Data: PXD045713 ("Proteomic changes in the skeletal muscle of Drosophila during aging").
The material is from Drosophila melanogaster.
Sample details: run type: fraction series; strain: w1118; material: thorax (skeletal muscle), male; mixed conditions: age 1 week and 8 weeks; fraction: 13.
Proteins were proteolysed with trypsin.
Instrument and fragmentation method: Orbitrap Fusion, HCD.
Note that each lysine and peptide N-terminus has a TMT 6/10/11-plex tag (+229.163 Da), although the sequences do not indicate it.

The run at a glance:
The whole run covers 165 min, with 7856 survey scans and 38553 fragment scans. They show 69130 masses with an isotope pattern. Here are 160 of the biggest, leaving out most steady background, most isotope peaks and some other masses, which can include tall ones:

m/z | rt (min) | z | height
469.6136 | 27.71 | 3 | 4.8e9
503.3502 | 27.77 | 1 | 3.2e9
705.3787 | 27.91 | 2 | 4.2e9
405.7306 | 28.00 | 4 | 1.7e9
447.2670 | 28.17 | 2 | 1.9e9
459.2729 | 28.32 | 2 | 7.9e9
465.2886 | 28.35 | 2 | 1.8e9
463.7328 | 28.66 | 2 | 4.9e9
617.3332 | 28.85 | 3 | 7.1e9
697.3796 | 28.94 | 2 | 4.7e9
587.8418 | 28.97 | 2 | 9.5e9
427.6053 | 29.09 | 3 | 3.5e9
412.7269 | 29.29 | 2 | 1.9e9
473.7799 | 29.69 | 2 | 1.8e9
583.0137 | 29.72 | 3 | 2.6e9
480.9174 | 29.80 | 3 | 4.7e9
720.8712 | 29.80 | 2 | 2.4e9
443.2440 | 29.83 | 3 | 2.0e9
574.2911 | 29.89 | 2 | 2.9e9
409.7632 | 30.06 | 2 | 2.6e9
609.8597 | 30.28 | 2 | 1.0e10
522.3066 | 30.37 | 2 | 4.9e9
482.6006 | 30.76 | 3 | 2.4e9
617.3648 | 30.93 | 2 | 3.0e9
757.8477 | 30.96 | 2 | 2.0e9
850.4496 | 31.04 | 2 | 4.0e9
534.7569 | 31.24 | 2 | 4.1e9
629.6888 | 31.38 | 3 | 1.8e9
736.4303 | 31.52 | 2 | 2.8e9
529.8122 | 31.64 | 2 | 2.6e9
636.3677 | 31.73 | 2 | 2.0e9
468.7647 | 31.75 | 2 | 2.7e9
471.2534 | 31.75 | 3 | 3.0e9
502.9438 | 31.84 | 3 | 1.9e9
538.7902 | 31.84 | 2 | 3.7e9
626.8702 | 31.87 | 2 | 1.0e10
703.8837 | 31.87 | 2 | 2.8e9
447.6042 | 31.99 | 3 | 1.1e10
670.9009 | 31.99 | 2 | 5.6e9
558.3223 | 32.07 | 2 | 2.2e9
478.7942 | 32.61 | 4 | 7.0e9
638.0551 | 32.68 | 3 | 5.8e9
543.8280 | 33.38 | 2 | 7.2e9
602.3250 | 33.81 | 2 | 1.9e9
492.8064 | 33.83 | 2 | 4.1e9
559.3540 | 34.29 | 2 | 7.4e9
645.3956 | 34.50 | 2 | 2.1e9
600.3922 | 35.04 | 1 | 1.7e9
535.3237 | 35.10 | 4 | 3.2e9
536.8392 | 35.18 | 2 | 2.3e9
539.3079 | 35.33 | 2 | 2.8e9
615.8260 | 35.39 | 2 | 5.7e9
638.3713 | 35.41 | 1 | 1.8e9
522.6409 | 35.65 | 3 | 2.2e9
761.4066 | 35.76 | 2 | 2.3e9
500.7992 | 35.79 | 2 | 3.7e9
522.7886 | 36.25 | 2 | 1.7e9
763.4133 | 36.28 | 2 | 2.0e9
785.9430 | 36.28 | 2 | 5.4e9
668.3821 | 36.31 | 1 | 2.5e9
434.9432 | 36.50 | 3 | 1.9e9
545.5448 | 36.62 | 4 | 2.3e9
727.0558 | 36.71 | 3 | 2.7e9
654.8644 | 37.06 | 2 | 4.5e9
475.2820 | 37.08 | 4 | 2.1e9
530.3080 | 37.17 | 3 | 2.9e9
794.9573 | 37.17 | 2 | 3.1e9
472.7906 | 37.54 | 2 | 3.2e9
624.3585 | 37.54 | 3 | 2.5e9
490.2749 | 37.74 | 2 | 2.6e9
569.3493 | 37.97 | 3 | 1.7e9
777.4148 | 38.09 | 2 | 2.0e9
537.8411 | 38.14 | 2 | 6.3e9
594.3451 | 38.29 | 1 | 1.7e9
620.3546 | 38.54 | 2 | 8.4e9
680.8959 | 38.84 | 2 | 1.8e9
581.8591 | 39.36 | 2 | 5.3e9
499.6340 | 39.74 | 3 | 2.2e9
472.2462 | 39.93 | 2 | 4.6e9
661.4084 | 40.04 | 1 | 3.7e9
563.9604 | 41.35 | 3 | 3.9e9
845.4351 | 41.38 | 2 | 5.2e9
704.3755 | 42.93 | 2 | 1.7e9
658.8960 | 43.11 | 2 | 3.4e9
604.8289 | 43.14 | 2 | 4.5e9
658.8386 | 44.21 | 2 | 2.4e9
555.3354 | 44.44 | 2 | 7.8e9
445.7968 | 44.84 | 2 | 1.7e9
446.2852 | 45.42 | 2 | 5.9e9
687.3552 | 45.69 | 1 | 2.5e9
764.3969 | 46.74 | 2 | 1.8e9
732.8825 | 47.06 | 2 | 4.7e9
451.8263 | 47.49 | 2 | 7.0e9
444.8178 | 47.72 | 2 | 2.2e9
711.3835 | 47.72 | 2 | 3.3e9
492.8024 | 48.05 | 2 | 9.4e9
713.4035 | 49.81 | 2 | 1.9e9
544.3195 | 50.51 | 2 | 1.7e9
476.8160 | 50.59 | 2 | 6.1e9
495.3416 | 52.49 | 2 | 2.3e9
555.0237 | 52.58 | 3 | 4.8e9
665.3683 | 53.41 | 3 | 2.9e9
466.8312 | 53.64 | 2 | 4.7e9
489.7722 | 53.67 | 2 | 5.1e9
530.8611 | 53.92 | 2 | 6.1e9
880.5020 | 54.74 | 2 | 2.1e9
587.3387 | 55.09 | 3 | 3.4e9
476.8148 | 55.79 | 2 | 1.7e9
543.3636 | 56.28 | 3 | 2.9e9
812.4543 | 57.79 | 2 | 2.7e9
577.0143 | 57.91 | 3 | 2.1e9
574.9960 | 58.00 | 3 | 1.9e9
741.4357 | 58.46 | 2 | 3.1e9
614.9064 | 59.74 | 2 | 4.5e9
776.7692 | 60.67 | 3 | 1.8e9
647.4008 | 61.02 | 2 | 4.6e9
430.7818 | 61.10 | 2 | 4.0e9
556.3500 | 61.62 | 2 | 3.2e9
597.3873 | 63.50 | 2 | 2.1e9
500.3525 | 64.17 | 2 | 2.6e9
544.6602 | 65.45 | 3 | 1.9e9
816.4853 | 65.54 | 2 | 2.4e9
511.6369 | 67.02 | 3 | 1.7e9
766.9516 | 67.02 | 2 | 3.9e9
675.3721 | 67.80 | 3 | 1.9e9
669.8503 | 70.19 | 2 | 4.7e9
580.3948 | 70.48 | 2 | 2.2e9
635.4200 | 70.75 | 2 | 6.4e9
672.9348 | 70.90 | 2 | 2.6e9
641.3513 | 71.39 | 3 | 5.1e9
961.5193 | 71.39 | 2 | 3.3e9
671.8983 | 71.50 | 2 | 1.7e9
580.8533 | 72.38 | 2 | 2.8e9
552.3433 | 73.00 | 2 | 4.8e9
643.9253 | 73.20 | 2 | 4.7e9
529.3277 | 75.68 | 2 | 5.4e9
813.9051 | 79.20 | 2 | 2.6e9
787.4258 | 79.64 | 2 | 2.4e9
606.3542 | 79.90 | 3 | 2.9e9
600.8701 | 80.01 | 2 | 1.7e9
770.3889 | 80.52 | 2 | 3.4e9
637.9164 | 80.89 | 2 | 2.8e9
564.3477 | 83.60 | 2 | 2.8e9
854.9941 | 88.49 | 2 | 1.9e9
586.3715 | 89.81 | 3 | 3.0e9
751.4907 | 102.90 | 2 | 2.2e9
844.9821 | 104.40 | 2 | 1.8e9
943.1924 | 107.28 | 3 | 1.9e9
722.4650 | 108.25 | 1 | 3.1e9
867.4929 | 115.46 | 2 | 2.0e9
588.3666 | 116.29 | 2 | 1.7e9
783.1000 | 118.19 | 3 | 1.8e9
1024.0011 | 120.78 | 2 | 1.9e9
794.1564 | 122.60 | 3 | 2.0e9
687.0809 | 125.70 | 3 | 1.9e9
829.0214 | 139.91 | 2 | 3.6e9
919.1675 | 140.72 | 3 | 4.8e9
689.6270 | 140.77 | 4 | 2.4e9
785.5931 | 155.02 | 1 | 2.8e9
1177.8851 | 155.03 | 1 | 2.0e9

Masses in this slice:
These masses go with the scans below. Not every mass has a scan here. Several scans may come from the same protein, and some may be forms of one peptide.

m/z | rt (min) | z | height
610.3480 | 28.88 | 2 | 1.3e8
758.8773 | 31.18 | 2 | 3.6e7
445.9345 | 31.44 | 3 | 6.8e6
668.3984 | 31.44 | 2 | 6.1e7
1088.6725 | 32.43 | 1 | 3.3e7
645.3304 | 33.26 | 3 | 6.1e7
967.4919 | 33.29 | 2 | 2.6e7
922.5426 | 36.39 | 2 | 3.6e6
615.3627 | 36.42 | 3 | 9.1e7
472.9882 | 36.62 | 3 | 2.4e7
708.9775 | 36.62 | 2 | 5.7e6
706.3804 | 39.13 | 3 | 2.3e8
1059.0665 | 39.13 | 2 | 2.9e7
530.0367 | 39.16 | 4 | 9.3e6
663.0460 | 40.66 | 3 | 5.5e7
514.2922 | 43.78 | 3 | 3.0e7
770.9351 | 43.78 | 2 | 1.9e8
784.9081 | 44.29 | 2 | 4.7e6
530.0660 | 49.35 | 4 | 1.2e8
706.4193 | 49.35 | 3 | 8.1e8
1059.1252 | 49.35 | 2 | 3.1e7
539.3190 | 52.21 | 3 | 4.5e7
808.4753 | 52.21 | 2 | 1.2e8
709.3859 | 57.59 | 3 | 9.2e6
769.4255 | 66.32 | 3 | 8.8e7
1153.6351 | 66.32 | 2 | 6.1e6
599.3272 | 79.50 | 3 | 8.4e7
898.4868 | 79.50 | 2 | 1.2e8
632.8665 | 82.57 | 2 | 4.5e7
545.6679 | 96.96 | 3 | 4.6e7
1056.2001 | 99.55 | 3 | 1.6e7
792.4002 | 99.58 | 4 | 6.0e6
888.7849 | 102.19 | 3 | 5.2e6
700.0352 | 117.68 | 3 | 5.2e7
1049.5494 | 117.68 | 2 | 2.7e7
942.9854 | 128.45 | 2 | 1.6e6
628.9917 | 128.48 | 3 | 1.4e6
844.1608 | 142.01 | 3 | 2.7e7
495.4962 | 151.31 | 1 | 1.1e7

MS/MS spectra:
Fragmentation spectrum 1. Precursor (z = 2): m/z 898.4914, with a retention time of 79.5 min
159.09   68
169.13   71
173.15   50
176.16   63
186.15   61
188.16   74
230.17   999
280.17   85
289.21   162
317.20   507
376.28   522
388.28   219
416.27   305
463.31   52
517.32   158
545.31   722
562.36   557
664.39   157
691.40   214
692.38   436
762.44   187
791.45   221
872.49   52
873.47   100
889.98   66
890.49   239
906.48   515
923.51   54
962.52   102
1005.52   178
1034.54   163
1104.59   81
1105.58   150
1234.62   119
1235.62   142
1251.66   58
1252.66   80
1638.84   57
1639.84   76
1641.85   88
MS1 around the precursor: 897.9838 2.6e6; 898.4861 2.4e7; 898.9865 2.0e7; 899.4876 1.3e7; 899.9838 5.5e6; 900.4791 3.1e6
Annotation:
376.28,y1
562.36,y2
691.40,y3
762.44,y4
890.49,y5
1005.52,y6
1104.59,y7
1251.66,y8
317.20,b1
416.27,b2
545.31,b3
692.38,b4
791.45,b5
906.48,b6
1034.54,b7
1105.58,b8
1234.62,b9
872.49,y5-H2O
873.47,y5-NH3
289.21,a1
388.28,a2
517.32,a3
664.39,a4
159.09,immonium W
230.17,cleaved tag
1235.62,b9 13C
1252.66,y8 13C
Possible sequences:
- SVEFVDQAEWK (very likely, 90%)
From: Stretchin-Mlck, isoform U (Strn-Mlck, A0A0B4KG35)

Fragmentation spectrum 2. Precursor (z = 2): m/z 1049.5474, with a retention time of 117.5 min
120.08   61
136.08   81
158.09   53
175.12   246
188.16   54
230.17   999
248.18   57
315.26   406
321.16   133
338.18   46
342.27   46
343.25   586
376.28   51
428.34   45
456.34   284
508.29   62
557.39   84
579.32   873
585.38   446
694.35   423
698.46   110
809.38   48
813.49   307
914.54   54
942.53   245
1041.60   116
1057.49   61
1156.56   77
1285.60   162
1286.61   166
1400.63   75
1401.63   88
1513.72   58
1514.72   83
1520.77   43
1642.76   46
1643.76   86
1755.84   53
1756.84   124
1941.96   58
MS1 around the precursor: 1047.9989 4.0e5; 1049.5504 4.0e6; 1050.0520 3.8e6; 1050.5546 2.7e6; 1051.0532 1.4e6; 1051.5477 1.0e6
Annotation:
175.12,y1
338.18,y2
508.29,y4
579.32,y5
694.35,y6
809.38,y7
1057.49,y9
1156.56,y10
1285.60,y11
1400.63,y12
1513.72,y13
1642.76,y14
1755.84,y15
343.25,b1
456.34,b2
585.38,b3
698.46,b4
813.49,b5
942.53,b6
1041.60,b7
158.09,y1-NH3
321.16,y2-NH3
315.26,a1
428.34,a2
557.39,a3
914.54,a6
120.08,immonium F
136.08,immonium Y
230.17,cleaved tag
1286.61,y11 13C
1401.63,y12 13C
1514.72,y13 13C
1643.76,y14 13C
Possible sequences:
- IIEIDEVTFDDAGLYR (near certain, 99%)
From: Stretchin-Mlck, isoform U (Strn-Mlck, A0A0B4KG35)

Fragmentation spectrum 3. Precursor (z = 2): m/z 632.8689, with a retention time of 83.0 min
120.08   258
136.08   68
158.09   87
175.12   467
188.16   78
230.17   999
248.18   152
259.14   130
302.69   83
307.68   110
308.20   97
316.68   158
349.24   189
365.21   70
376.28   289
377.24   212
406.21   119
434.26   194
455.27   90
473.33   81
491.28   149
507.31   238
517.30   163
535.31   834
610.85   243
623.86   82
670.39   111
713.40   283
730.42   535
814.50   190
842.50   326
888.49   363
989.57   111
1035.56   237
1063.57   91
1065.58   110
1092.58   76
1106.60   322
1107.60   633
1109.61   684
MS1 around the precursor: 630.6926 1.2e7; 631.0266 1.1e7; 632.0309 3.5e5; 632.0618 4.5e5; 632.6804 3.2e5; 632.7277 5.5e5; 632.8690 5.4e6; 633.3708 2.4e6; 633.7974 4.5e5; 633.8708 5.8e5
Annotation:
175.12,y1
730.42,y6
888.49,y8
377.24,b1
434.26,b2
535.31,b3
842.50,b6
989.57,b7
158.09,y1-NH3
259.14,y2-NH3
406.21,y3-NH3
713.40,y6-NH3
517.30,b3-H2O
349.24,a1
507.31,a3
814.50,a6
623.86,precursor-H2O^2
308.20,int(PPI)
455.27,int(PPIF)
120.08,immonium F
230.17,cleaved tag
Possible sequences:
- FGTPPIFTR (near certain, 99%)
From: Stretchin-Mlck, isoform U (Strn-Mlck, A0A0B4KG35)

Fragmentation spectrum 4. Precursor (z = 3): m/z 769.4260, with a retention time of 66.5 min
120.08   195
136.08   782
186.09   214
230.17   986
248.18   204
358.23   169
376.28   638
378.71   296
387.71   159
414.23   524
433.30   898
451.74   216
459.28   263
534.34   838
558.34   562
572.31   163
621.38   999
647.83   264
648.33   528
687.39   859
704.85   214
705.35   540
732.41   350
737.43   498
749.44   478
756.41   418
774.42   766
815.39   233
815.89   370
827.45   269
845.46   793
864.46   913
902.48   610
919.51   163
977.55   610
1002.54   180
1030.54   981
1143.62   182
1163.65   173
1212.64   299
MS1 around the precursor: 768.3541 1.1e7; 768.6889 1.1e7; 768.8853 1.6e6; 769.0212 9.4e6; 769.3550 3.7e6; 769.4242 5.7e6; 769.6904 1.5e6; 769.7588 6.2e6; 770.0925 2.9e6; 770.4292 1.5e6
Annotation:
376.28,y1
433.30,y2
534.34,y3
621.38,y4
749.44,y5
864.46,y6
977.55,y7
1163.65,y9
358.23,b1
459.28,b2
558.34,b3
687.39,b4
774.42,b5
845.46,b6
902.48,b7
1030.54,b8
1143.62,b9
732.41,y5-NH3
756.41,b5-H2O
827.45,b6-H2O
1212.64,b10-H2O
1002.54,a8
186.09,int(GQ)
230.17,cleaved tag
Possible sequences:
- QTVESAGQLSVLDQSTGK (near certain, 99%)
From: Stretchin-Mlck, isoform U (Strn-Mlck, A0A0B4KG35)

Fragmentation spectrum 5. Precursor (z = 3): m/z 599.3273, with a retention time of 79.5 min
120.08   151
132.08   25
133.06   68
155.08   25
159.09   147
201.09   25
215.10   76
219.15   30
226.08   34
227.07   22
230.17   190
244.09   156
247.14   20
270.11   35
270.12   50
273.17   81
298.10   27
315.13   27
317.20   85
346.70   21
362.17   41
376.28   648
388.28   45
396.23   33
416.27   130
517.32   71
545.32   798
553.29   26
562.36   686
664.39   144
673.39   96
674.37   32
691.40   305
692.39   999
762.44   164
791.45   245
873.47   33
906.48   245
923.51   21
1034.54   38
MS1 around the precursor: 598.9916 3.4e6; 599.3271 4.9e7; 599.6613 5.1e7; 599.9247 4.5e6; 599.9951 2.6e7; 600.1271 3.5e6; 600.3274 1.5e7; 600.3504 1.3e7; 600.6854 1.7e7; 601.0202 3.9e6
Same neutral mass as scan 1, at another charge and at about the same time. The peaks in common include scan 1's b4, b5, b6, b7, y1, y2, y3 and y4.
Annotation:
376.28,y1
562.36,y2
691.40,y3
762.44,y4
317.20,b1
416.27,b2
545.32,b3
692.39,b4
791.45,b5
906.48,b6
1034.54,b7
273.17,y2-NH3^2
673.39,y3-H2O
873.47,y5-NH3
674.37,b4-H2O
388.28,a2
517.32,a3
664.39,a4
201.09,int(AE)
215.10,int(VD)
219.15,int(FV-CO)
244.09,int(DQ)
247.14,int(FV)
315.13,int(DQA)
362.17,int(FVD)
120.08,immonium F
159.09,immonium W
230.17,cleaved tag
Possible sequences:
- SVEFVDQAEWK (near certain, 99%)
From: Stretchin-Mlck, isoform U (Strn-Mlck, A0A0B4KG35)

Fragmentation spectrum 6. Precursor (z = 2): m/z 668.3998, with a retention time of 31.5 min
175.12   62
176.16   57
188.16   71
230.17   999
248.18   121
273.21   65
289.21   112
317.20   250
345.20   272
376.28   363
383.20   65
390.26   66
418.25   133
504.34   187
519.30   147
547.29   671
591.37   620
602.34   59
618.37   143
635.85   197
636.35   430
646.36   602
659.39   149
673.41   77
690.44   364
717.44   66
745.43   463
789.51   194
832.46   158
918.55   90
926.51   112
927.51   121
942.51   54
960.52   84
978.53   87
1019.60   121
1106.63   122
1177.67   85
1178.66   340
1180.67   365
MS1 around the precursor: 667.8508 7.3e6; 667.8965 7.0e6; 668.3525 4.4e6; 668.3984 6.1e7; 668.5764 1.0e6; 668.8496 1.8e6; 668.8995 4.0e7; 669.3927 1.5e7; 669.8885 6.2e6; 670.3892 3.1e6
Annotation:
376.28,y1
504.34,y2
591.37,y3
690.44,y4
789.51,y5
918.55,y6
1019.60,y7
317.20,b1
418.25,b2
547.29,b3
646.36,b4
745.43,b5
832.46,b6
960.52,b7
673.41,y4-NH3
942.51,b7-H2O
289.21,a1
390.26,a2
519.30,a3
618.37,a4
717.44,a5
659.39,precursor-H2O^2
230.17,cleaved tag
Possible sequences:
- STEVVSQK (near certain, 99%)
From: Stretchin-Mlck, isoform U (Strn-Mlck, A0A0B4KG35)

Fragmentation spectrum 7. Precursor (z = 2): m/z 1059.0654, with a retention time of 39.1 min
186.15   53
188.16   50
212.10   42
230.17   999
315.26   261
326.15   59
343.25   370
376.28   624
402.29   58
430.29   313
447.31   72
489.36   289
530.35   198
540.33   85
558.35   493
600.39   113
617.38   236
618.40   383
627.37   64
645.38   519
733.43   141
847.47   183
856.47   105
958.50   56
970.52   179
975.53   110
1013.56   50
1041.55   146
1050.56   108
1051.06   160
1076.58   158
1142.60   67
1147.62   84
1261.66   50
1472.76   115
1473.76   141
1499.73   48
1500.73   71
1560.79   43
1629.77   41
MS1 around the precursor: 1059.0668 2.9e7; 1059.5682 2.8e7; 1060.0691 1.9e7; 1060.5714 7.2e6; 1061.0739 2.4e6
Annotation:
376.28,y1
489.36,y2
618.40,y3
733.43,y4
847.47,y5
975.53,y6
1076.58,y7
1147.62,y8
1261.66,y9
1472.76,y11
343.25,b1
430.29,b2
558.35,b3
645.38,b4
856.47,b6
970.52,b7
1041.55,b8
1142.60,b9
1499.73,b12
600.39,y3-H2O
958.50,y6-NH3
540.33,b3-H2O
627.37,b4-H2O
315.26,a1
402.29,a2
530.35,a3
617.38,a4
1013.56,a8
1050.56,precursor-NH3^2
212.10,int(PN)
326.15,int(PNN)
230.17,cleaved tag
1051.06,precursor-NH3^2 13C
1473.76,y11 13C
1500.73,b12 13C
Possible sequences:
- LSQSPNNATQNDEIK (near certain, 99%)
From: Stretchin-Mlck, isoform U (Strn-Mlck, A0A0B4KG35)

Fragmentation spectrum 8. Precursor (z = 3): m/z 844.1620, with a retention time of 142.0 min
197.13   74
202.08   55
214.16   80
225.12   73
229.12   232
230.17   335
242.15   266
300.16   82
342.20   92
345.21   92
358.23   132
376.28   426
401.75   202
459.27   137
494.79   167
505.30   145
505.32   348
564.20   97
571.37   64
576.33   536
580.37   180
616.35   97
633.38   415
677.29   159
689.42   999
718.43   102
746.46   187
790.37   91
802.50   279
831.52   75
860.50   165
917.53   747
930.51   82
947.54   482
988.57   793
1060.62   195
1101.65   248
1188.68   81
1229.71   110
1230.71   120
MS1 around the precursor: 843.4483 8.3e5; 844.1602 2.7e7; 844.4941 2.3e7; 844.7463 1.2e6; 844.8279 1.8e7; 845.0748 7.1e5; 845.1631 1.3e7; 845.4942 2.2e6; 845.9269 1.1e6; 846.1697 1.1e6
Annotation:
376.28,y1
505.32,y2
633.38,y3
746.46,y4
860.50,y5
947.54,y6
1060.62,y7
1188.68,y8
358.23,b1
505.30,b2
576.33,b3
689.42,b4
802.50,b5
917.53,b6
988.57,b7
1101.65,b8
1229.71,b9
616.35,y3-NH3
930.51,y6-NH3
202.08,int(SN)
214.16,int(LQ-CO)
229.12,int(ID)
242.15,int(LQ)
300.16,int(IDA)
342.20,int(LID)
230.17,cleaved tag
1230.71,b9 13C
Possible sequences:
- QFALIDALQLQISNLQEK (near certain, 99%)
From: Stretchin-Mlck, isoform U (Strn-Mlck, A0A0B4KG35)

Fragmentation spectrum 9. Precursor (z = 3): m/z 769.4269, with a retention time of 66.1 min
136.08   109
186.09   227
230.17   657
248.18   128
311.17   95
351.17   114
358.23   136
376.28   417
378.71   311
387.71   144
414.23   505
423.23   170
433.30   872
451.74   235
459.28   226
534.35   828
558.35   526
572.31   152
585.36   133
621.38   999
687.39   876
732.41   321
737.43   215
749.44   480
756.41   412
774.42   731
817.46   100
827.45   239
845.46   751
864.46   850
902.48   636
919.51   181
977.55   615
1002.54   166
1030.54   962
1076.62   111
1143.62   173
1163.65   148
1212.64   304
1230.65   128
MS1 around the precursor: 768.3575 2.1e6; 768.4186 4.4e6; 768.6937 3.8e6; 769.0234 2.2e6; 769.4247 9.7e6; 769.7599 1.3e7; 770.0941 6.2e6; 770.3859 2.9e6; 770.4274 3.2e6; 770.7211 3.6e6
The same precursor as scan 4 and at about the same time. The peaks in common include that scan's y1, y2, y3, y4, y5, y6, y7 and y9.
Annotation:
376.28,y1
433.30,y2
534.35,y3
621.38,y4
749.44,y5
864.46,y6
977.55,y7
1076.62,y8
1163.65,y9
358.23,b1
459.28,b2
558.35,b3
687.39,b4
774.42,b5
845.46,b6
902.48,b7
1030.54,b8
1143.62,b9
1230.65,b10
732.41,y5-NH3
756.41,b5-H2O
827.45,b6-H2O
1212.64,b10-H2O
817.46,a6
1002.54,a8
186.09,int(GQ)
230.17,cleaved tag
Possible sequences:
- QTVESAGQLSVLDQSTGK (near certain, 99%)
From: Stretchin-Mlck, isoform U (Strn-Mlck, A0A0B4KG35)

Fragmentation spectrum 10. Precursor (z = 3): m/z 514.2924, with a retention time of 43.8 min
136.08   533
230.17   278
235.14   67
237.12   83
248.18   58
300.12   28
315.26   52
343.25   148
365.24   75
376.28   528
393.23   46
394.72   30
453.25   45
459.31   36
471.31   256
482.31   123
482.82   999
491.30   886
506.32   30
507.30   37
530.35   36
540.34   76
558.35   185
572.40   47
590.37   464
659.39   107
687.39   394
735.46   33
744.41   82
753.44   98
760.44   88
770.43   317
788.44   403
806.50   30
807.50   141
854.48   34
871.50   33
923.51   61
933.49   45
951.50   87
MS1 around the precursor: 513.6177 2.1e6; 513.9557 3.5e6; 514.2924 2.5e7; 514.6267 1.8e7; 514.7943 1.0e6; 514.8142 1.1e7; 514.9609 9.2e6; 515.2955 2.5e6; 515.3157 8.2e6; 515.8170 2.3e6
Annotation:
376.28,y1
491.30,y2
590.37,y3
753.44,y4
854.48,y5
343.25,b1
471.31,b2
558.35,b3
687.39,b4
788.44,b5
951.50,b6
540.34,b3-H2O
770.43,b5-H2O
933.49,b6-H2O
315.26,a1
530.35,a3
659.39,a4
760.44,a5
923.51,a6
136.08,immonium Y
230.17,cleaved tag
Possible sequences:
- IQSETYVDK (near certain, 99%)
From: Stretchin-Mlck, isoform U (Strn-Mlck, A0A0B4KG35)

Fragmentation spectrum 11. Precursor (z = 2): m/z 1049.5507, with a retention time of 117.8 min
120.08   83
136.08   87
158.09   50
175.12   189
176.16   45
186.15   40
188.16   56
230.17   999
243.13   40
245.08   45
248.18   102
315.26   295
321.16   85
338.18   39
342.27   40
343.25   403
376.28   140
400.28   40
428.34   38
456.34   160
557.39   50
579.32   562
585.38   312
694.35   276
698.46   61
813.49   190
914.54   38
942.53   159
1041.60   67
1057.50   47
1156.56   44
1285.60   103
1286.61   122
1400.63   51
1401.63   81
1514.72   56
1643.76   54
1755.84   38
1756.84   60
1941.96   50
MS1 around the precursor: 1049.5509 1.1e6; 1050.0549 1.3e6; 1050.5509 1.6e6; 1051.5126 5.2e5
Same precursor as scan 2 and at about the same time. Shared peaks include scan 2's y2, y5, y6, y9, y10, y11, y12 and y15.
Annotation:
175.12,y1
338.18,y2
579.32,y5
694.35,y6
1057.50,y9
1156.56,y10
1285.60,y11
1400.63,y12
1755.84,y15
343.25,b1
456.34,b2
585.38,b3
698.46,b4
813.49,b5
942.53,b6
1041.60,b7
158.09,y1-NH3
321.16,y2-NH3
315.26,a1
428.34,a2
557.39,a3
914.54,a6
243.13,int(IE)
245.08,int(DE)
120.08,immonium F
136.08,immonium Y
230.17,cleaved tag
1286.61,y11 13C
1401.63,y12 13C
1756.84,y15 13C
Possible sequences:
- IIEIDEVTFDDAGLYR (near certain, 99%)
From: Stretchin-Mlck, isoform U (Strn-Mlck, A0A0B4KG35)

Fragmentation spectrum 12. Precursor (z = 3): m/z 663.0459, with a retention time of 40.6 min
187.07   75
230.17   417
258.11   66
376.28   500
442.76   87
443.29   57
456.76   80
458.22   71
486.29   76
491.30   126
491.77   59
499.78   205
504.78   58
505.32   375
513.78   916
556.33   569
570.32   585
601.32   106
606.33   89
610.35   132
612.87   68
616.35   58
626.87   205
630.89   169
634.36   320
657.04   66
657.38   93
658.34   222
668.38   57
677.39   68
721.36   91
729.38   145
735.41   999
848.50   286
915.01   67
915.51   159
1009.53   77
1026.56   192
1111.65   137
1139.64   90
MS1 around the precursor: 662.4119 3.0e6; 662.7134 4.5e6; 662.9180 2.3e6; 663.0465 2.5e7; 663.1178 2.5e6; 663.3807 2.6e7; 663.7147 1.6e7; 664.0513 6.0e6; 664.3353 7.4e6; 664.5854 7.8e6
Annotation:
376.28,y1
505.32,y2
634.36,y3
735.41,y4
848.50,y5
443.29,b2
456.76,b7^2
1026.56,b8
513.78,b8^2
1139.64,b9
570.32,b9^2
626.87,b10^2
677.39,b11^2
616.35,y3-H2O
610.35,b4-NH3
1009.53,b8-NH3
504.78,b8-H2O^2
668.38,b11-H2O^2
1111.65,a9
657.04,precursor-H2O^3
657.38,precursor-NH3^3
230.17,cleaved tag
Possible sequences:
- GRPSPSTNLITEEK (near certain, 99%)
From: Uncharacterized protein, isoform T (CG3950, M9PDW8)

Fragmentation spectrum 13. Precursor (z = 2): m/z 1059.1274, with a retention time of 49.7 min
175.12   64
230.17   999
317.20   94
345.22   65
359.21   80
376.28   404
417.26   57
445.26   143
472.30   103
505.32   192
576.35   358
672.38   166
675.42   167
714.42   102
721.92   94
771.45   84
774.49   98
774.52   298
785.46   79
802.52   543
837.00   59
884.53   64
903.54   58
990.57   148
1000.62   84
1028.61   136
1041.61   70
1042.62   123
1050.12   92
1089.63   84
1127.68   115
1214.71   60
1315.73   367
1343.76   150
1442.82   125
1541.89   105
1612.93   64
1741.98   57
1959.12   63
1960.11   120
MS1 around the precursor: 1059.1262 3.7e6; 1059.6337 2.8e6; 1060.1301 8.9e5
Annotation:
376.28,y1
505.32,y2
576.35,y3
675.42,y4
774.49,y5
903.54,y6
990.57,y7
1089.63,y8
1315.73,y10
837.00,y11^2
317.20,b1
445.26,b2
802.52,b3
1028.61,b5
1127.68,b6
1214.71,b7
1343.76,b8
672.38,b8^2
1442.82,b9
721.92,b9^2
1541.89,b10
771.45,b10^2
1612.93,b11
1741.98,b12
417.26,a2
774.52,a3
1000.62,a5
1050.12,precursor-H2O^2
230.17,cleaved tag
Possible sequences:
- SQKPEVSEVVAEK (near certain, 99%)
From: Stretchin-Mlck, isoform U (Strn-Mlck, A0A0B4KG35)

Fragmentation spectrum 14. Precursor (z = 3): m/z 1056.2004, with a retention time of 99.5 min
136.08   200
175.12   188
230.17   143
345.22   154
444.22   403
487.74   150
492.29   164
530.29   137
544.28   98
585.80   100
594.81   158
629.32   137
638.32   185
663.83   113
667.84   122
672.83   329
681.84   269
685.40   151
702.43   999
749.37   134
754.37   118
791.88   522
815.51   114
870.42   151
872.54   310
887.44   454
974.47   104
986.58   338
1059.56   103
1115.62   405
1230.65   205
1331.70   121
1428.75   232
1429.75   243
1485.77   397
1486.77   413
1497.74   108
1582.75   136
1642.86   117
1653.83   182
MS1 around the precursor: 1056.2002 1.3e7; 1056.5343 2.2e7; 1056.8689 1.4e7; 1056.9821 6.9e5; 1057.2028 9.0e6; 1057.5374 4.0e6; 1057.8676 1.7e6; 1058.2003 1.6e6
Annotation:
175.12,y1
345.22,y3
492.29,y4
702.43,y6
815.51,y7
872.54,y8
986.58,y9
1115.62,y10
1230.65,y11
1331.70,y12
1428.75,y13
1485.77,y14
887.44,b5
444.22,b5^2
974.47,b6
487.74,b6^2
544.28,b7^2
594.81,b8^2
638.32,b9^2
681.84,b10^2
1582.75,b12
791.88,b12^2
685.40,y6-NH3
870.42,b5-NH3
585.80,b8-H2O^2
629.32,b9-H2O^2
672.83,b10-H2O^2
754.37,b11-H2O^2
136.08,immonium Y
230.17,cleaved tag
1429.75,y13 13C
1486.77,y14 13C
Possible sequences:
- QREEDSITSSYGVGPTDENGLPLFGIR (near certain, 99%)
From: Uncharacterized protein, isoform T (CG3950, M9PDW8)

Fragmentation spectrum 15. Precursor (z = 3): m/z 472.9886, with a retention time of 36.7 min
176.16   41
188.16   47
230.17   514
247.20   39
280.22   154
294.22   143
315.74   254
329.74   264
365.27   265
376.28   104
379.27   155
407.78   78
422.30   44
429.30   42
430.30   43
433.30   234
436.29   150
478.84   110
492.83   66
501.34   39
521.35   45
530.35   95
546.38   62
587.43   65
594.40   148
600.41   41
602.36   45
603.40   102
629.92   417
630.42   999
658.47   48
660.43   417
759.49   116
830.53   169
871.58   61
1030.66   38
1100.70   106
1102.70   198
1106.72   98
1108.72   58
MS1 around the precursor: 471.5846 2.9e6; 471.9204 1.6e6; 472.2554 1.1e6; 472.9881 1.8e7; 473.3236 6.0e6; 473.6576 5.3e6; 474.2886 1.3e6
Annotation:
376.28,y1
433.30,y2
546.38,y3
603.40,y4
660.43,y5
759.49,y6
830.53,y7
587.43,b1
294.22,b1^2
658.47,b2
329.74,b2^2
379.27,b3^2
407.78,b4^2
871.58,b5
436.29,b5^2
492.83,b6^2
521.35,b7^2
230.17,cleaved tag
Possible sequences:
- KAVGGLGK (near certain, 99%)
From: Dermcidin (DCD, P81605, Homo sapiens), a common contaminant

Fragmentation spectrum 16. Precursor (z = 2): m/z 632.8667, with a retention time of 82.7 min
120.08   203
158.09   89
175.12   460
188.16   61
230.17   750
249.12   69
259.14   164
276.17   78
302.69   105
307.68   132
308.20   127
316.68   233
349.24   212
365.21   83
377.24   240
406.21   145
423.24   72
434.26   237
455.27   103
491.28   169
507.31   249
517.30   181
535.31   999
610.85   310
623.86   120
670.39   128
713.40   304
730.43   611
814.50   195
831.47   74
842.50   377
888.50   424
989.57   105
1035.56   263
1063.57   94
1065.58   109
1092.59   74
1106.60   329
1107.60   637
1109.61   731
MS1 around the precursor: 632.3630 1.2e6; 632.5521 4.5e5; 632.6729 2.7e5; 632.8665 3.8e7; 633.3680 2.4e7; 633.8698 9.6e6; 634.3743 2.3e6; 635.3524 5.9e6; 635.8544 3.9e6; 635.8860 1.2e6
The same precursor as scan 3 and at about the same time. Recurring here: that scan's b1, b2, b3, b6, b7, y1, y6 and y8.
Annotation:
175.12,y1
276.17,y2
423.24,y3
730.43,y6
831.47,y7
888.50,y8
377.24,b1
434.26,b2
535.31,b3
842.50,b6
989.57,b7
158.09,y1-NH3
259.14,y2-NH3
406.21,y3-NH3
713.40,y6-NH3
517.30,b3-H2O
349.24,a1
507.31,a3
814.50,a6
623.86,precursor-H2O^2
249.12,int(FT)
308.20,int(PPI)
455.27,int(PPIF)
120.08,immonium F
230.17,cleaved tag
Possible sequences:
- FGTPPIFTR (near certain, 99%)
From: Stretchin-Mlck, isoform U (Strn-Mlck, A0A0B4KG35)

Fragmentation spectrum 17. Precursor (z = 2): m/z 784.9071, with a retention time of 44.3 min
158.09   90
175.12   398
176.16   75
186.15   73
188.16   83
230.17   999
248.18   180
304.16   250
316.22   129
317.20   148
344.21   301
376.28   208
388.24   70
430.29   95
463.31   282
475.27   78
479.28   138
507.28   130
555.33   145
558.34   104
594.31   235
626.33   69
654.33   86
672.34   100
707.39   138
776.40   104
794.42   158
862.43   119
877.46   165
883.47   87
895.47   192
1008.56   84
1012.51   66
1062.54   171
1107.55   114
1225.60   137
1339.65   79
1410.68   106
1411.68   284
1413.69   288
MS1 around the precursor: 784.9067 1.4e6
Annotation:
175.12,y1
304.16,y2
862.43,y7
1062.54,y9
1225.60,y10
344.21,b1
507.28,b2
594.31,b3
707.39,b4
794.42,b5
895.47,b6
1008.56,b7
158.09,y1-NH3
877.46,b6-H2O
316.22,a1
479.28,a2
776.40,precursor-NH3^2
230.17,cleaved tag
Possible sequences:
- NYSLSTIQEER (near certain, 99%)
From: Stretchin-Mlck, isoform U (Strn-Mlck, A0A0B4KG35)

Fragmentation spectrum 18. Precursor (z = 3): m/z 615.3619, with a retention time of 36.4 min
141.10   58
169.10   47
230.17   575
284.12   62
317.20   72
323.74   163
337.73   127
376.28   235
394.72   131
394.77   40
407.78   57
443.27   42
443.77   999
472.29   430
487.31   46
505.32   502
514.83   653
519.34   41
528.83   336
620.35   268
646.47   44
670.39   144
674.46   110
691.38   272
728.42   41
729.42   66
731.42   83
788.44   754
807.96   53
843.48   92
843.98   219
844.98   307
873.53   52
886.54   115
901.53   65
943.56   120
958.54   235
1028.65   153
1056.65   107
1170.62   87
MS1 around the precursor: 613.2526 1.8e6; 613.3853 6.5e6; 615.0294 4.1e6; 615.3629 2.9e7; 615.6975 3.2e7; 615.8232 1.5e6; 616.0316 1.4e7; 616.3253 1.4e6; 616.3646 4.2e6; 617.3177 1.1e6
Annotation:
376.28,y1
505.32,y2
620.35,y3
691.38,y4
788.44,y5
394.72,y5^2
901.53,y6
958.54,y7
1170.62,y9
317.20,b1
674.46,b2
337.73,b2^2
886.54,b4
443.77,b4^2
943.56,b5
472.29,b5^2
1056.65,b6
528.83,b6^2
670.39,b9^2
487.31,y2-H2O
646.47,a2
1028.65,a6
141.10,int(PA-CO)
169.10,int(PA)
284.12,int(PAD)
230.17,cleaved tag
Possible sequences:
- SKPDGLPADEK (near certain, 99%)
From: Stretchin-Mlck, isoform U (Strn-Mlck, A0A0B4KG35)

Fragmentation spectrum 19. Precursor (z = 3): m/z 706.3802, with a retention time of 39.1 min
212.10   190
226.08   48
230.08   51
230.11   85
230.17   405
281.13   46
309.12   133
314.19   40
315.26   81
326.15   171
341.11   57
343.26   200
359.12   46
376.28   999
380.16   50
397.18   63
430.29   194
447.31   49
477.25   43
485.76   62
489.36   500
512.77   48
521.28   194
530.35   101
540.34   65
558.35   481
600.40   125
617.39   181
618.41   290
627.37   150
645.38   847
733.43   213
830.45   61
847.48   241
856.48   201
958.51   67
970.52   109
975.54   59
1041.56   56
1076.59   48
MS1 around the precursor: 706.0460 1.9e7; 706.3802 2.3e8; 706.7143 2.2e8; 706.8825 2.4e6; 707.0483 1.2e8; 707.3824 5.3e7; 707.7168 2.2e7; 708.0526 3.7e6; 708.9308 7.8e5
Same neutral mass as scan 7, at another charge and at about the same time. Recurring here: scan 7's b8, y1, y2, y3, y4, y5, y6 and y7.
Annotation:
376.28,y1
489.36,y2
618.41,y3
733.43,y4
847.48,y5
975.54,y6
1076.59,y7
343.26,b1
430.29,b2
558.35,b3
645.38,b4
856.48,b6
970.52,b7
1041.56,b8
600.40,y3-H2O
830.45,y5-NH3
958.51,y6-NH3
540.34,b3-H2O
627.37,b4-H2O
315.26,a1
530.35,a3
617.39,a4
212.10,int(PN)
230.08,int(ND)
230.11,int(TQ)
326.15,int(PNN)
341.11,int(NDE-H2O)
359.12,int(NDE)
397.18,int(PNNA)
230.17,cleaved tag
Possible sequences:
- LSQSPNNATQNDEIK (near certain, 99%)
From: Stretchin-Mlck, isoform U (Strn-Mlck, A0A0B4KG35)

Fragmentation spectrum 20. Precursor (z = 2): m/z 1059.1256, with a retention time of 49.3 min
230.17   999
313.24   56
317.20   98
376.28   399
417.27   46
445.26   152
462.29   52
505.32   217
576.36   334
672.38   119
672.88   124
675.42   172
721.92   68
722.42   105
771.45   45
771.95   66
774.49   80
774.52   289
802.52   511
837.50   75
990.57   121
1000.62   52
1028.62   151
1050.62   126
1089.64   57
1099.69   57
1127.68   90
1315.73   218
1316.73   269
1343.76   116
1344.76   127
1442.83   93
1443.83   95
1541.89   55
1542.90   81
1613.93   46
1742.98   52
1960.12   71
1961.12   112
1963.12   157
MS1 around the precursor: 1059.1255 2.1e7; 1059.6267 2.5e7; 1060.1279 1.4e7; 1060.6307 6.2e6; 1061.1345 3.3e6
The same precursor as scan 13 and at about the same time. Recurring here: that scan's y1, y2, y3, y4, y5, y7, y8 and y10.
Annotation:
376.28,y1
505.32,y2
576.36,y3
675.42,y4
774.49,y5
990.57,y7
1089.64,y8
1315.73,y10
317.20,b1
445.26,b2
802.52,b3
1028.62,b5
1127.68,b6
1343.76,b8
672.38,b8^2
1442.83,b9
721.92,b9^2
1541.89,b10
771.45,b10^2
417.27,a2
774.52,a3
1000.62,a5
1099.69,a6
1050.62,precursor-NH3^2
230.17,cleaved tag
672.88,b8^2 13C
722.42,b9^2 13C
771.95,b10^2 13C
1316.73,y10 13C
1344.76,b8 13C
1443.83,b9 13C
1542.90,b10 13C
Possible sequences:
- SQKPEVSEVVAEK (near certain, 99%)
From: Stretchin-Mlck, isoform U (Strn-Mlck, A0A0B4KG35)

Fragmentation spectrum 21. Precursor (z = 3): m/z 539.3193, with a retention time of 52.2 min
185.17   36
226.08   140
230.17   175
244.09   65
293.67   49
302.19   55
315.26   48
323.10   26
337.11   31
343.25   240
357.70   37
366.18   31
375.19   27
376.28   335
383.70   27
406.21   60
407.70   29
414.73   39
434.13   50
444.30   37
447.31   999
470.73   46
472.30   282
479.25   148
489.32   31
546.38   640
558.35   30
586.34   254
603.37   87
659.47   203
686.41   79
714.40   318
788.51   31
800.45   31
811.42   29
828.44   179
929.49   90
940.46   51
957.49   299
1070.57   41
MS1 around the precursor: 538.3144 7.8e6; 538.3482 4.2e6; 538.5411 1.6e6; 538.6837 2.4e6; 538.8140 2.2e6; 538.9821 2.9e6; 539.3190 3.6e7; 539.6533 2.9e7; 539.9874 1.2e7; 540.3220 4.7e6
Annotation:
376.28,y1
447.31,y2
546.38,y3
659.47,y4
788.51,y5
343.25,b1
472.30,b2
586.34,b3
714.40,b4
828.44,b5
957.49,b6
1070.57,b7
811.42,b5-NH3
940.46,b6-NH3
315.26,a1
444.30,a2
558.35,a3
686.41,a4
800.45,a5
929.49,a6
226.08,int(EN-H2O)
244.09,int(EN)
230.17,cleaved tag
Possible sequences:
- LENQNELVAK (near certain, 99%)
From: Stretchin-Mlck, isoform U (Strn-Mlck, A0A0B4KG35)

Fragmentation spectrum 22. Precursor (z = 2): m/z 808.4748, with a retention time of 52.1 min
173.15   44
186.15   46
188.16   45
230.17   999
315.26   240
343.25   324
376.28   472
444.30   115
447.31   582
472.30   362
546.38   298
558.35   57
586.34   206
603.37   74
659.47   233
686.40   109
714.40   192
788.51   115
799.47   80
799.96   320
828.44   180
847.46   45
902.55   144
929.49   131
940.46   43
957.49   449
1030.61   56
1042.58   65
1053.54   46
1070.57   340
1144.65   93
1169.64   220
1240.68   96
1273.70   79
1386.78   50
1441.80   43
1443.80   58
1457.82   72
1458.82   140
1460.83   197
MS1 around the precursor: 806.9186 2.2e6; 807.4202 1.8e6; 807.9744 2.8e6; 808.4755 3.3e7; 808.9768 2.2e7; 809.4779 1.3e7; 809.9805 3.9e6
Same neutral mass as scan 21, in a different charge state and at about the same time. Recurring here: that scan's b5, b6, b7, y1, y2, y3, y4 and y5.
Annotation:
376.28,y1
447.31,y2
546.38,y3
659.47,y4
788.51,y5
902.55,y6
1030.61,y7
1144.65,y8
1273.70,y9
343.25,b1
472.30,b2
586.34,b3
714.40,b4
828.44,b5
957.49,b6
1070.57,b7
1169.64,b8
1240.68,b9
940.46,b6-NH3
1053.54,b7-NH3
315.26,a1
444.30,a2
558.35,a3
686.40,a4
929.49,a6
1042.58,a7
799.47,precursor-H2O^2
799.96,precursor-NH3^2
230.17,cleaved tag
Possible sequences:
- LENQNELVAK (near certain, 99%)
From: Stretchin-Mlck, isoform U (Strn-Mlck, A0A0B4KG35)

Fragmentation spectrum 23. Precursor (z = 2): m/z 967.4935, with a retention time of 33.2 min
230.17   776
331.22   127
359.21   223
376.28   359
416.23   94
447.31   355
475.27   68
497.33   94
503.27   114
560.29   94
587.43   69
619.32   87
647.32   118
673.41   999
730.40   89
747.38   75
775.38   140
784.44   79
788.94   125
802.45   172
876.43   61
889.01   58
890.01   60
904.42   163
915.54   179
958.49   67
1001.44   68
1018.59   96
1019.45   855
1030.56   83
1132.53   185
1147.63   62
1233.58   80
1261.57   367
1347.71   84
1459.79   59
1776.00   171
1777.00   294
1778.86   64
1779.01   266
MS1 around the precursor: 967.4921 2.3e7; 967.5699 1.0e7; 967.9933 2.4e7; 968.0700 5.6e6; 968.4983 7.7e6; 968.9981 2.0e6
Annotation:
376.28,y1
447.31,y2
673.41,y4
802.45,y5
915.54,y6
1030.56,y7
359.21,b1
416.23,b2
503.27,b3
560.29,b4
647.32,b5
775.38,b6
904.42,b7
1019.45,b8
1132.53,b9
1261.57,b10
784.44,y5-H2O
1001.44,b8-H2O
331.22,a1
475.27,a3
619.32,a5
747.38,a6
876.43,a7
1233.58,a10
958.49,precursor-H2O^2
230.17,cleaved tag
Possible sequences:
- EGSGSQEDIEPEAK (near certain, 99%)
From: Stretchin-Mlck, isoform U (Strn-Mlck, A0A0B4KG35)

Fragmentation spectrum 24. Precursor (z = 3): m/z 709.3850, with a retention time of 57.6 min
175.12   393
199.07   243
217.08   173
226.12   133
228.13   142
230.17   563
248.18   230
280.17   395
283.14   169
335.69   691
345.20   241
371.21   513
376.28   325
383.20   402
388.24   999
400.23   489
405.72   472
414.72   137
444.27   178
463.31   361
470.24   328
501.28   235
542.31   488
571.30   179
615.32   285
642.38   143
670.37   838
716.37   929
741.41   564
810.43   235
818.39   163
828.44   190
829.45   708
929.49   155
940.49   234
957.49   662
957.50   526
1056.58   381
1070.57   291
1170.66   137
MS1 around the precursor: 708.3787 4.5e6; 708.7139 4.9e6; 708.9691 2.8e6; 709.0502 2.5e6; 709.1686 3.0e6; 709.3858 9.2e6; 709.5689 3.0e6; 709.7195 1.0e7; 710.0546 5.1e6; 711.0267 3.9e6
Annotation:
175.12,y1
400.23,y3
501.28,y4
615.32,y5
716.37,y6
829.45,y7
957.50,y8
1056.58,y9
388.24,b2
542.31,b4
670.37,b5
741.41,b6
828.44,b7
957.49,b8
1070.57,b9
383.20,y3-NH3
940.49,y8-NH3
810.43,b7-H2O
642.38,a5
929.49,a8
199.07,int(SE-H2O)
217.08,int(SE)
226.12,int(PQ)
228.13,int(VQ)
283.14,int(PGQ)
230.17,cleaved tag
Possible sequences:
- SAPGQASELVQITNTPQR (near certain, 99%)
From: Stretchin-Mlck, isoform U (Strn-Mlck, A0A0B4KG35)

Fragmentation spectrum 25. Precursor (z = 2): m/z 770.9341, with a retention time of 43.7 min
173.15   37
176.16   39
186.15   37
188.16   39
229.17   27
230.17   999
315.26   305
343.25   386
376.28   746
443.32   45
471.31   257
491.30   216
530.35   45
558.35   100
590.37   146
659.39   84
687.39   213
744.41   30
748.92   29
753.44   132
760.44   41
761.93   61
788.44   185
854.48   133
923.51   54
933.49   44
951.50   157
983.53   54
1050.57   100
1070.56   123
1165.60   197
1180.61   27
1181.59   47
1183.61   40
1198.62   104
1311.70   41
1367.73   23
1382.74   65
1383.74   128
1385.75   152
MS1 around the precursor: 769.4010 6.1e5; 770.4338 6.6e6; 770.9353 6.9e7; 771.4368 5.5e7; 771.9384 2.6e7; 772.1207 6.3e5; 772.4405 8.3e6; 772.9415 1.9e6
Same neutral mass as scan 10, at another charge and at about the same time. Recurring here: scan 10's b4, b5, b6, y1, y2, y3, y4 and y5.
Annotation:
376.28,y1
491.30,y2
590.37,y3
753.44,y4
854.48,y5
983.53,y6
1070.56,y7
1198.62,y8
343.25,b1
471.31,b2
558.35,b3
687.39,b4
788.44,b5
951.50,b6
1050.57,b7
1165.60,b8
1180.61,y8-H2O
1181.59,y8-NH3
933.49,b6-H2O
315.26,a1
443.32,a2
530.35,a3
659.39,a4
760.44,a5
923.51,a6
761.93,precursor-H2O^2
230.17,cleaved tag
Possible sequences:
- IQSETYVDK (near certain, 99%)
From: Stretchin-Mlck, isoform U (Strn-Mlck, A0A0B4KG35)

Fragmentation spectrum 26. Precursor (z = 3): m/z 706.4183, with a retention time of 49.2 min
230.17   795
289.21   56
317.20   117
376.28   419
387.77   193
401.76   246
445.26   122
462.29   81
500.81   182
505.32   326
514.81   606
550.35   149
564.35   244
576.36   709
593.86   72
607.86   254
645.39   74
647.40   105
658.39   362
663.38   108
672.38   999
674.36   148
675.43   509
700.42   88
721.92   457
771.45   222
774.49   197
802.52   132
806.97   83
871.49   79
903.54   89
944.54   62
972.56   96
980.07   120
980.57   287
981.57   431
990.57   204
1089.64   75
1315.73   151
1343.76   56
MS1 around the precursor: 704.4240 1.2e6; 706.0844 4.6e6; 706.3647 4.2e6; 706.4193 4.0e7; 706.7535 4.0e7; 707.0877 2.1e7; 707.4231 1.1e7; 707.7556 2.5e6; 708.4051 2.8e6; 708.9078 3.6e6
The same neutral mass as scan 20, in a different charge state and at about the same time. The peaks in common include that scan's y1, y2, y3, y4, y5, y7, y8 and y10.
Annotation:
376.28,y1
505.32,y2
576.36,y3
675.43,y4
774.49,y5
903.54,y6
990.57,y7
1089.64,y8
1315.73,y10
317.20,b1
445.26,b2
802.52,b3
401.76,b3^2
514.81,b5^2
564.35,b6^2
607.86,b7^2
1343.76,b8
672.38,b8^2
721.92,b9^2
771.45,b10^2
806.97,b11^2
871.49,b12^2
972.56,y7-H2O
663.38,b8-H2O^2
289.21,a1
700.42,precursor-H2O^3
230.17,cleaved tag
Possible sequences:
- SQKPEVSEVVAEK (near certain, 99%)
From: Stretchin-Mlck, isoform U (Strn-Mlck, A0A0B4KG35)

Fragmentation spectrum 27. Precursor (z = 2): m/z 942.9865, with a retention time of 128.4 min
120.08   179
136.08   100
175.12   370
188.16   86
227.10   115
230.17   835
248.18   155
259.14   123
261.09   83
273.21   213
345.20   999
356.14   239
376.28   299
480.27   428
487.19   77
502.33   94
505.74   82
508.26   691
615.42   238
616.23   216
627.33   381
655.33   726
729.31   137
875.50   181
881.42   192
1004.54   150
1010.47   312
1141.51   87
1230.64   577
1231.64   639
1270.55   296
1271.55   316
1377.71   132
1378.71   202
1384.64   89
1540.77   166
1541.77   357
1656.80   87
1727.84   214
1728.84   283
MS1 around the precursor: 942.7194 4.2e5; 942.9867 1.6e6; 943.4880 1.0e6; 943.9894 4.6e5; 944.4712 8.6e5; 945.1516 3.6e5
Annotation:
175.12,y1
502.33,y4
615.42,y5
875.50,y7
1004.54,y8
1230.64,y10
1377.71,y11
1540.77,y12
345.20,b1
508.26,b2
655.33,b3
881.42,b5
1010.47,b6
1141.51,b7
1270.55,b8
259.14,y2-NH3
480.27,a2
627.33,a3
227.10,int(PE)
261.09,int(EM)
356.14,int(PEE)
487.19,int(PEEM)
616.23,int(PEEME)
729.31,int(PEEMEI)
120.08,immonium F
136.08,immonium Y
230.17,cleaved tag
1231.64,y10 13C
1271.55,b8 13C
1378.71,y11 13C
Possible sequences:
- DYFPEEMEILLTR (near certain, 99%)
From: Cation-transporting ATPase (anne, A8DZ26)

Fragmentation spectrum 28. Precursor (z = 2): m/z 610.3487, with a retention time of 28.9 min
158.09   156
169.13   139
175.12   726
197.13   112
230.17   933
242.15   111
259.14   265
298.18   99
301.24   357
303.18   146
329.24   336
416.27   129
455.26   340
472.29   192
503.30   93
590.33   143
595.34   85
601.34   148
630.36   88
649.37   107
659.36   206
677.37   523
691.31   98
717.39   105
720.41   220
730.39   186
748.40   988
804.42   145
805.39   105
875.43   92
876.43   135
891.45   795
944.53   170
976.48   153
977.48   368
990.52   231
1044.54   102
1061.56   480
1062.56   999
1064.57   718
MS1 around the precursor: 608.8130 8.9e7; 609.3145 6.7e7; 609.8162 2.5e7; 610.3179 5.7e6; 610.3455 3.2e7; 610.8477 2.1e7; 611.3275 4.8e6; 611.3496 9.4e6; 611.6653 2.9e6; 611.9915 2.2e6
Annotation:
175.12,y1
472.29,y4
630.36,y6
717.39,y7
804.42,y8
891.45,y9
329.24,b1
416.27,b2
503.30,b3
590.33,b4
677.37,b5
748.40,b6
944.53,b8
158.09,y1-NH3
259.14,y2-NH3
455.26,y4-NH3
659.36,b5-H2O
730.39,b6-H2O
301.24,a1
649.37,a5
720.41,a6
601.34,precursor-H2O^2
169.13,int(PV-CO)
197.13,int(PV)
298.18,int(PVT)
230.17,cleaved tag
Possible sequences:
- VSSSSAPVTR (near certain, 99%)
From: Uncharacterized protein, isoform T (CG3950, M9PDW8)

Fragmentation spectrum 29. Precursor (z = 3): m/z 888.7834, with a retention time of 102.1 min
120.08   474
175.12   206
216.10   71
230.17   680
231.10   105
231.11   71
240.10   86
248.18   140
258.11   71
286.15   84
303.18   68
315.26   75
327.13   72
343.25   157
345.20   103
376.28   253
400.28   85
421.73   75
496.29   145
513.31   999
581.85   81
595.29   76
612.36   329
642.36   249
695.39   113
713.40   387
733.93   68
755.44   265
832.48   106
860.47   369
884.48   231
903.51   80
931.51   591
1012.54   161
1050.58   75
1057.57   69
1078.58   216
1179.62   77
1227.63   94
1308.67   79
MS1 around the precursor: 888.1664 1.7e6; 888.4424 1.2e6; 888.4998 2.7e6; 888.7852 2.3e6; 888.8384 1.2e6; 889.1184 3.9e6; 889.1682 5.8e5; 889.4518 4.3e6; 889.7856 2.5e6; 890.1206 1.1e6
Annotation:
175.12,y1
303.18,y2
513.31,y4
642.36,y5
755.44,y6
884.48,y7
1012.54,y8
1227.63,y10
343.25,b1
400.28,b2
612.36,b4
713.40,b5
860.47,b6
931.51,b7
1078.58,b8
1179.62,b9
1308.67,b10
286.15,y2-NH3
496.29,y4-NH3
695.39,b5-H2O
315.26,a1
832.48,a6
903.51,a7
1050.58,a8
216.10,int(SQ)
231.10,int(TE)
240.10,int(QE-H2O)
258.11,int(QE)
120.08,immonium F
230.17,cleaved tag
Possible sequences:
- LGPDTFAFTEESQQEIEPLQR (near certain, 99%)
From: alpha-1,2-Mannosidase (alpha-Man-Ic, Q8IMK0)

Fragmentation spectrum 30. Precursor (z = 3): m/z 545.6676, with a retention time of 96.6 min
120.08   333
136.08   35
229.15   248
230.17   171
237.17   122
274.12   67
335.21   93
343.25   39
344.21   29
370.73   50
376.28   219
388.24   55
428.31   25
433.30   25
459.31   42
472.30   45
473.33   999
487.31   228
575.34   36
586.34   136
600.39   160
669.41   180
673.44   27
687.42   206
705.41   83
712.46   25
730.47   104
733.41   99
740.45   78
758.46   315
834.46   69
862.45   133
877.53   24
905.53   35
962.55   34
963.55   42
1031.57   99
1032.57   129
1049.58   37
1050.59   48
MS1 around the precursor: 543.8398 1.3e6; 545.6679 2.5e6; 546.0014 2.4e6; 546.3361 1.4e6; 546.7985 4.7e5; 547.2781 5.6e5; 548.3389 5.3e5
Annotation:
376.28,y1
473.33,y2
237.17,y2^2
673.44,y4
730.47,y5
877.53,y6
388.24,b2
487.31,b3
600.39,b4
687.42,b5
758.46,b6
905.53,b7
962.55,b8
1049.58,b9
712.46,y5-H2O
669.41,b5-H2O
740.45,b6-H2O
1031.57,b9-H2O
459.31,a3
120.08,immonium F
230.17,cleaved tag
1032.57,b9-H2O 13C
1050.59,b9 13C
Possible sequences:
- GTVISAFGSLPK (near certain, 99%)
From: LP07727p (Dmel\CG2063, Q7K0K1)

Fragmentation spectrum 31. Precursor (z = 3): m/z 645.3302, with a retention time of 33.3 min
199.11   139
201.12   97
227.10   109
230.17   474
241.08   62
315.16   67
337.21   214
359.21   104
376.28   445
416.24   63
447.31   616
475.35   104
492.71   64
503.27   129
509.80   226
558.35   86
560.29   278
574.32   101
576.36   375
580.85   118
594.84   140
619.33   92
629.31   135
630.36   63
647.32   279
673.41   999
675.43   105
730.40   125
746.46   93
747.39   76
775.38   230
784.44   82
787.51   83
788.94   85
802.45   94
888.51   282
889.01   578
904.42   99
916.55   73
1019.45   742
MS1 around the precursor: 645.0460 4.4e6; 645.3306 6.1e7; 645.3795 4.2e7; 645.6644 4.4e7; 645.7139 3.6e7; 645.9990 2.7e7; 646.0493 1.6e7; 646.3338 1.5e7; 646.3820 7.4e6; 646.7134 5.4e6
Same neutral mass as scan 23, at another charge and at about the same time. Shared peaks include scan 23's b5, b6, b7, b8, y1, y2, y4 and y5.
Annotation:
376.28,y1
447.31,y2
576.36,y3
673.41,y4
337.21,y4^2
802.45,y5
359.21,b1
416.24,b2
503.27,b3
560.29,b4
647.32,b5
775.38,b6
904.42,b7
1019.45,b8
558.35,y3-H2O
784.44,y5-H2O
629.31,b5-H2O
619.33,a5
747.39,a6
199.11,int(EP-CO)
227.10,int(EP)
230.17,cleaved tag
Possible sequences:
- EGSGSQEDIEPEAK (near certain, 99%)
From: Stretchin-Mlck, isoform U (Strn-Mlck, A0A0B4KG35)

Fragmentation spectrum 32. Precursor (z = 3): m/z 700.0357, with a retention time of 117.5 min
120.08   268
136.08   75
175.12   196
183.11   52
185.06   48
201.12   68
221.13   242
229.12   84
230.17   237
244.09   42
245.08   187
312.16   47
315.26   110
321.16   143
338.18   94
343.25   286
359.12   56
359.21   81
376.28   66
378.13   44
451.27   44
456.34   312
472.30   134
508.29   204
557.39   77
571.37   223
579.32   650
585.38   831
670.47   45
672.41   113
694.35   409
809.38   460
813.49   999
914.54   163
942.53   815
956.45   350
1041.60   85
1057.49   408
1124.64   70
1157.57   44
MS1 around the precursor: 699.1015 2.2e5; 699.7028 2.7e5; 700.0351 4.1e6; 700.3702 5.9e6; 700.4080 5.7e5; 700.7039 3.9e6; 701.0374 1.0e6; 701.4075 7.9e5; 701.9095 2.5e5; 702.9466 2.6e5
Same neutral mass as scan 11, in a different charge state and at about the same time. Shared peaks include scan 11's b5, b6, b7, y1, y2, y5, y6 and y9.
Annotation:
175.12,y1
338.18,y2
451.27,y3
508.29,y4
579.32,y5
694.35,y6
809.38,y7
956.45,y8
1057.49,y9
343.25,b1
456.34,b2
585.38,b3
813.49,b5
942.53,b6
1041.60,b7
321.16,y2-NH3
1124.64,b8-H2O
315.26,a1
557.39,a3
914.54,a6
183.11,int(VT-H2O)
201.12,int(VT)
229.12,int(ID)
244.09,int(DAG)
245.08,int(DE)
359.12,int(DDAG)
378.13,int(FDD)
120.08,immonium F
136.08,immonium Y
230.17,cleaved tag
Possible sequences:
- IIEIDEVTFDDAGLYR (near certain, 99%)
From: Stretchin-Mlck, isoform U (Strn-Mlck, A0A0B4KG35)

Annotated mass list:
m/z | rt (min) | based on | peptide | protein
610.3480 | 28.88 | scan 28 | VSSSSAPVTR | Uncharacterized protein, isoform T (M9PDW8)
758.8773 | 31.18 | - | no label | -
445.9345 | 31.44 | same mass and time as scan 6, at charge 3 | STEVVSQK | Strn-Mlck
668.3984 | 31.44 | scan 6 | STEVVSQK | Strn-Mlck
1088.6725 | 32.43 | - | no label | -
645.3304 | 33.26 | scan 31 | EGSGSQEDIEPEAK | Strn-Mlck
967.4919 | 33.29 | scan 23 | EGSGSQEDIEPEAK | Strn-Mlck
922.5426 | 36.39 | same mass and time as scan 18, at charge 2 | SKPDGLPADEK | Strn-Mlck
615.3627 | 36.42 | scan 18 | SKPDGLPADEK | Strn-Mlck
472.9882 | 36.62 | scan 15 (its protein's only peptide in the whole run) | KAVGGLGK | DCD of Homo sapiens, a contaminant (rests on one peptide)
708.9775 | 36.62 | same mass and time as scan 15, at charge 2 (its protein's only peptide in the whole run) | KAVGGLGK | DCD of Homo sapiens, a contaminant (rests on one peptide)
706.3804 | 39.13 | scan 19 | LSQSPNNATQNDEIK | Strn-Mlck
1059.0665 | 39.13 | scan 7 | LSQSPNNATQNDEIK | Strn-Mlck
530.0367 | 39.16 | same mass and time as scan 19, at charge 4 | LSQSPNNATQNDEIK | Strn-Mlck
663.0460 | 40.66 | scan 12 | GRPSPSTNLITEEK | Uncharacterized protein, isoform T (M9PDW8)
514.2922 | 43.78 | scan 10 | IQSETYVDK | Strn-Mlck
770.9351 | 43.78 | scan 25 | IQSETYVDK | Strn-Mlck
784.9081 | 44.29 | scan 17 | NYSLSTIQEER | Strn-Mlck
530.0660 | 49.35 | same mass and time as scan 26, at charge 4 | SQKPEVSEVVAEK | Strn-Mlck
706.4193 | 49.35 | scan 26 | SQKPEVSEVVAEK | Strn-Mlck
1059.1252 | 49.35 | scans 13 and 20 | SQKPEVSEVVAEK | Strn-Mlck
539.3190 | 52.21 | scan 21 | LENQNELVAK | Strn-Mlck
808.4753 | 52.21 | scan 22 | LENQNELVAK | Strn-Mlck
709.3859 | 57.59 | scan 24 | SAPGQASELVQITNTPQR | Strn-Mlck
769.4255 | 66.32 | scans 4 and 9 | QTVESAGQLSVLDQSTGK | Strn-Mlck
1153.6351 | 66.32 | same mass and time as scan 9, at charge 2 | QTVESAGQLSVLDQSTGK | Strn-Mlck
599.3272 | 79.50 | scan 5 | SVEFVDQAEWK | Strn-Mlck
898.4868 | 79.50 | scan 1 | SVEFVDQAEWK | Strn-Mlck
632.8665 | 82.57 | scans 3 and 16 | FGTPPIFTR | Strn-Mlck
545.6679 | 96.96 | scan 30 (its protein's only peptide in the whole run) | GTVISAFGSLPK | LP07727p (Q7K0K1) (rests on one peptide)
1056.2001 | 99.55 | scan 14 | QREEDSITSSYGVGPTDENGLPLFGIR | Uncharacterized protein, isoform T (M9PDW8)
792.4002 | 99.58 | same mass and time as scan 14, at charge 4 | QREEDSITSSYGVGPTDENGLPLFGIR | Uncharacterized protein, isoform T (M9PDW8)
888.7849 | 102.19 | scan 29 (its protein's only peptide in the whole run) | LGPDTFAFTEESQQEIEPLQR | alpha-Man-Ic (rests on one peptide)
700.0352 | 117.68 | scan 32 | IIEIDEVTFDDAGLYR | Strn-Mlck
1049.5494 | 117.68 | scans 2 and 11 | IIEIDEVTFDDAGLYR | Strn-Mlck
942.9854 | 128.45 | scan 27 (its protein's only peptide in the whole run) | DYFPEEMEILLTR | anne (rests on one peptide)
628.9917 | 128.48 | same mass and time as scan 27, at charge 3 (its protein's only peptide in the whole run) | DYFPEEMEILLTR | anne (rests on one peptide)
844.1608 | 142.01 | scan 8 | QFALIDALQLQISNLQEK | Strn-Mlck
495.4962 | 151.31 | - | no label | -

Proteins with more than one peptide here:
- Scans 1, 2, 3, 4, 5, 6, 7, 8, 9, 10, 11, 13, 16, 17, 18, 19, 20, 21, 22, 23, 24, 25, 26, 31 and 32: 14 peptides of Stretchin-Mlck, isoform U (Strn-Mlck, A0A0B4KG35). These scans cover residues 599-609, 738-748, 2225-2242, 2274-2287, 2328-2337, 2367-2374, 2388-2402, 2673-2685, 3394-3402, 5214-5224, 5396-5404, 5617-5634, 6995-7010 and 7576-7593 of its 8255 residues.
- Scans 12, 14 and 28: 3 peptides of Uncharacterized protein, isoform T (CG3950, M9PDW8). These scans cover residues 2322-2335, 2827-2853 and 3126-3135 of its 5182 residues.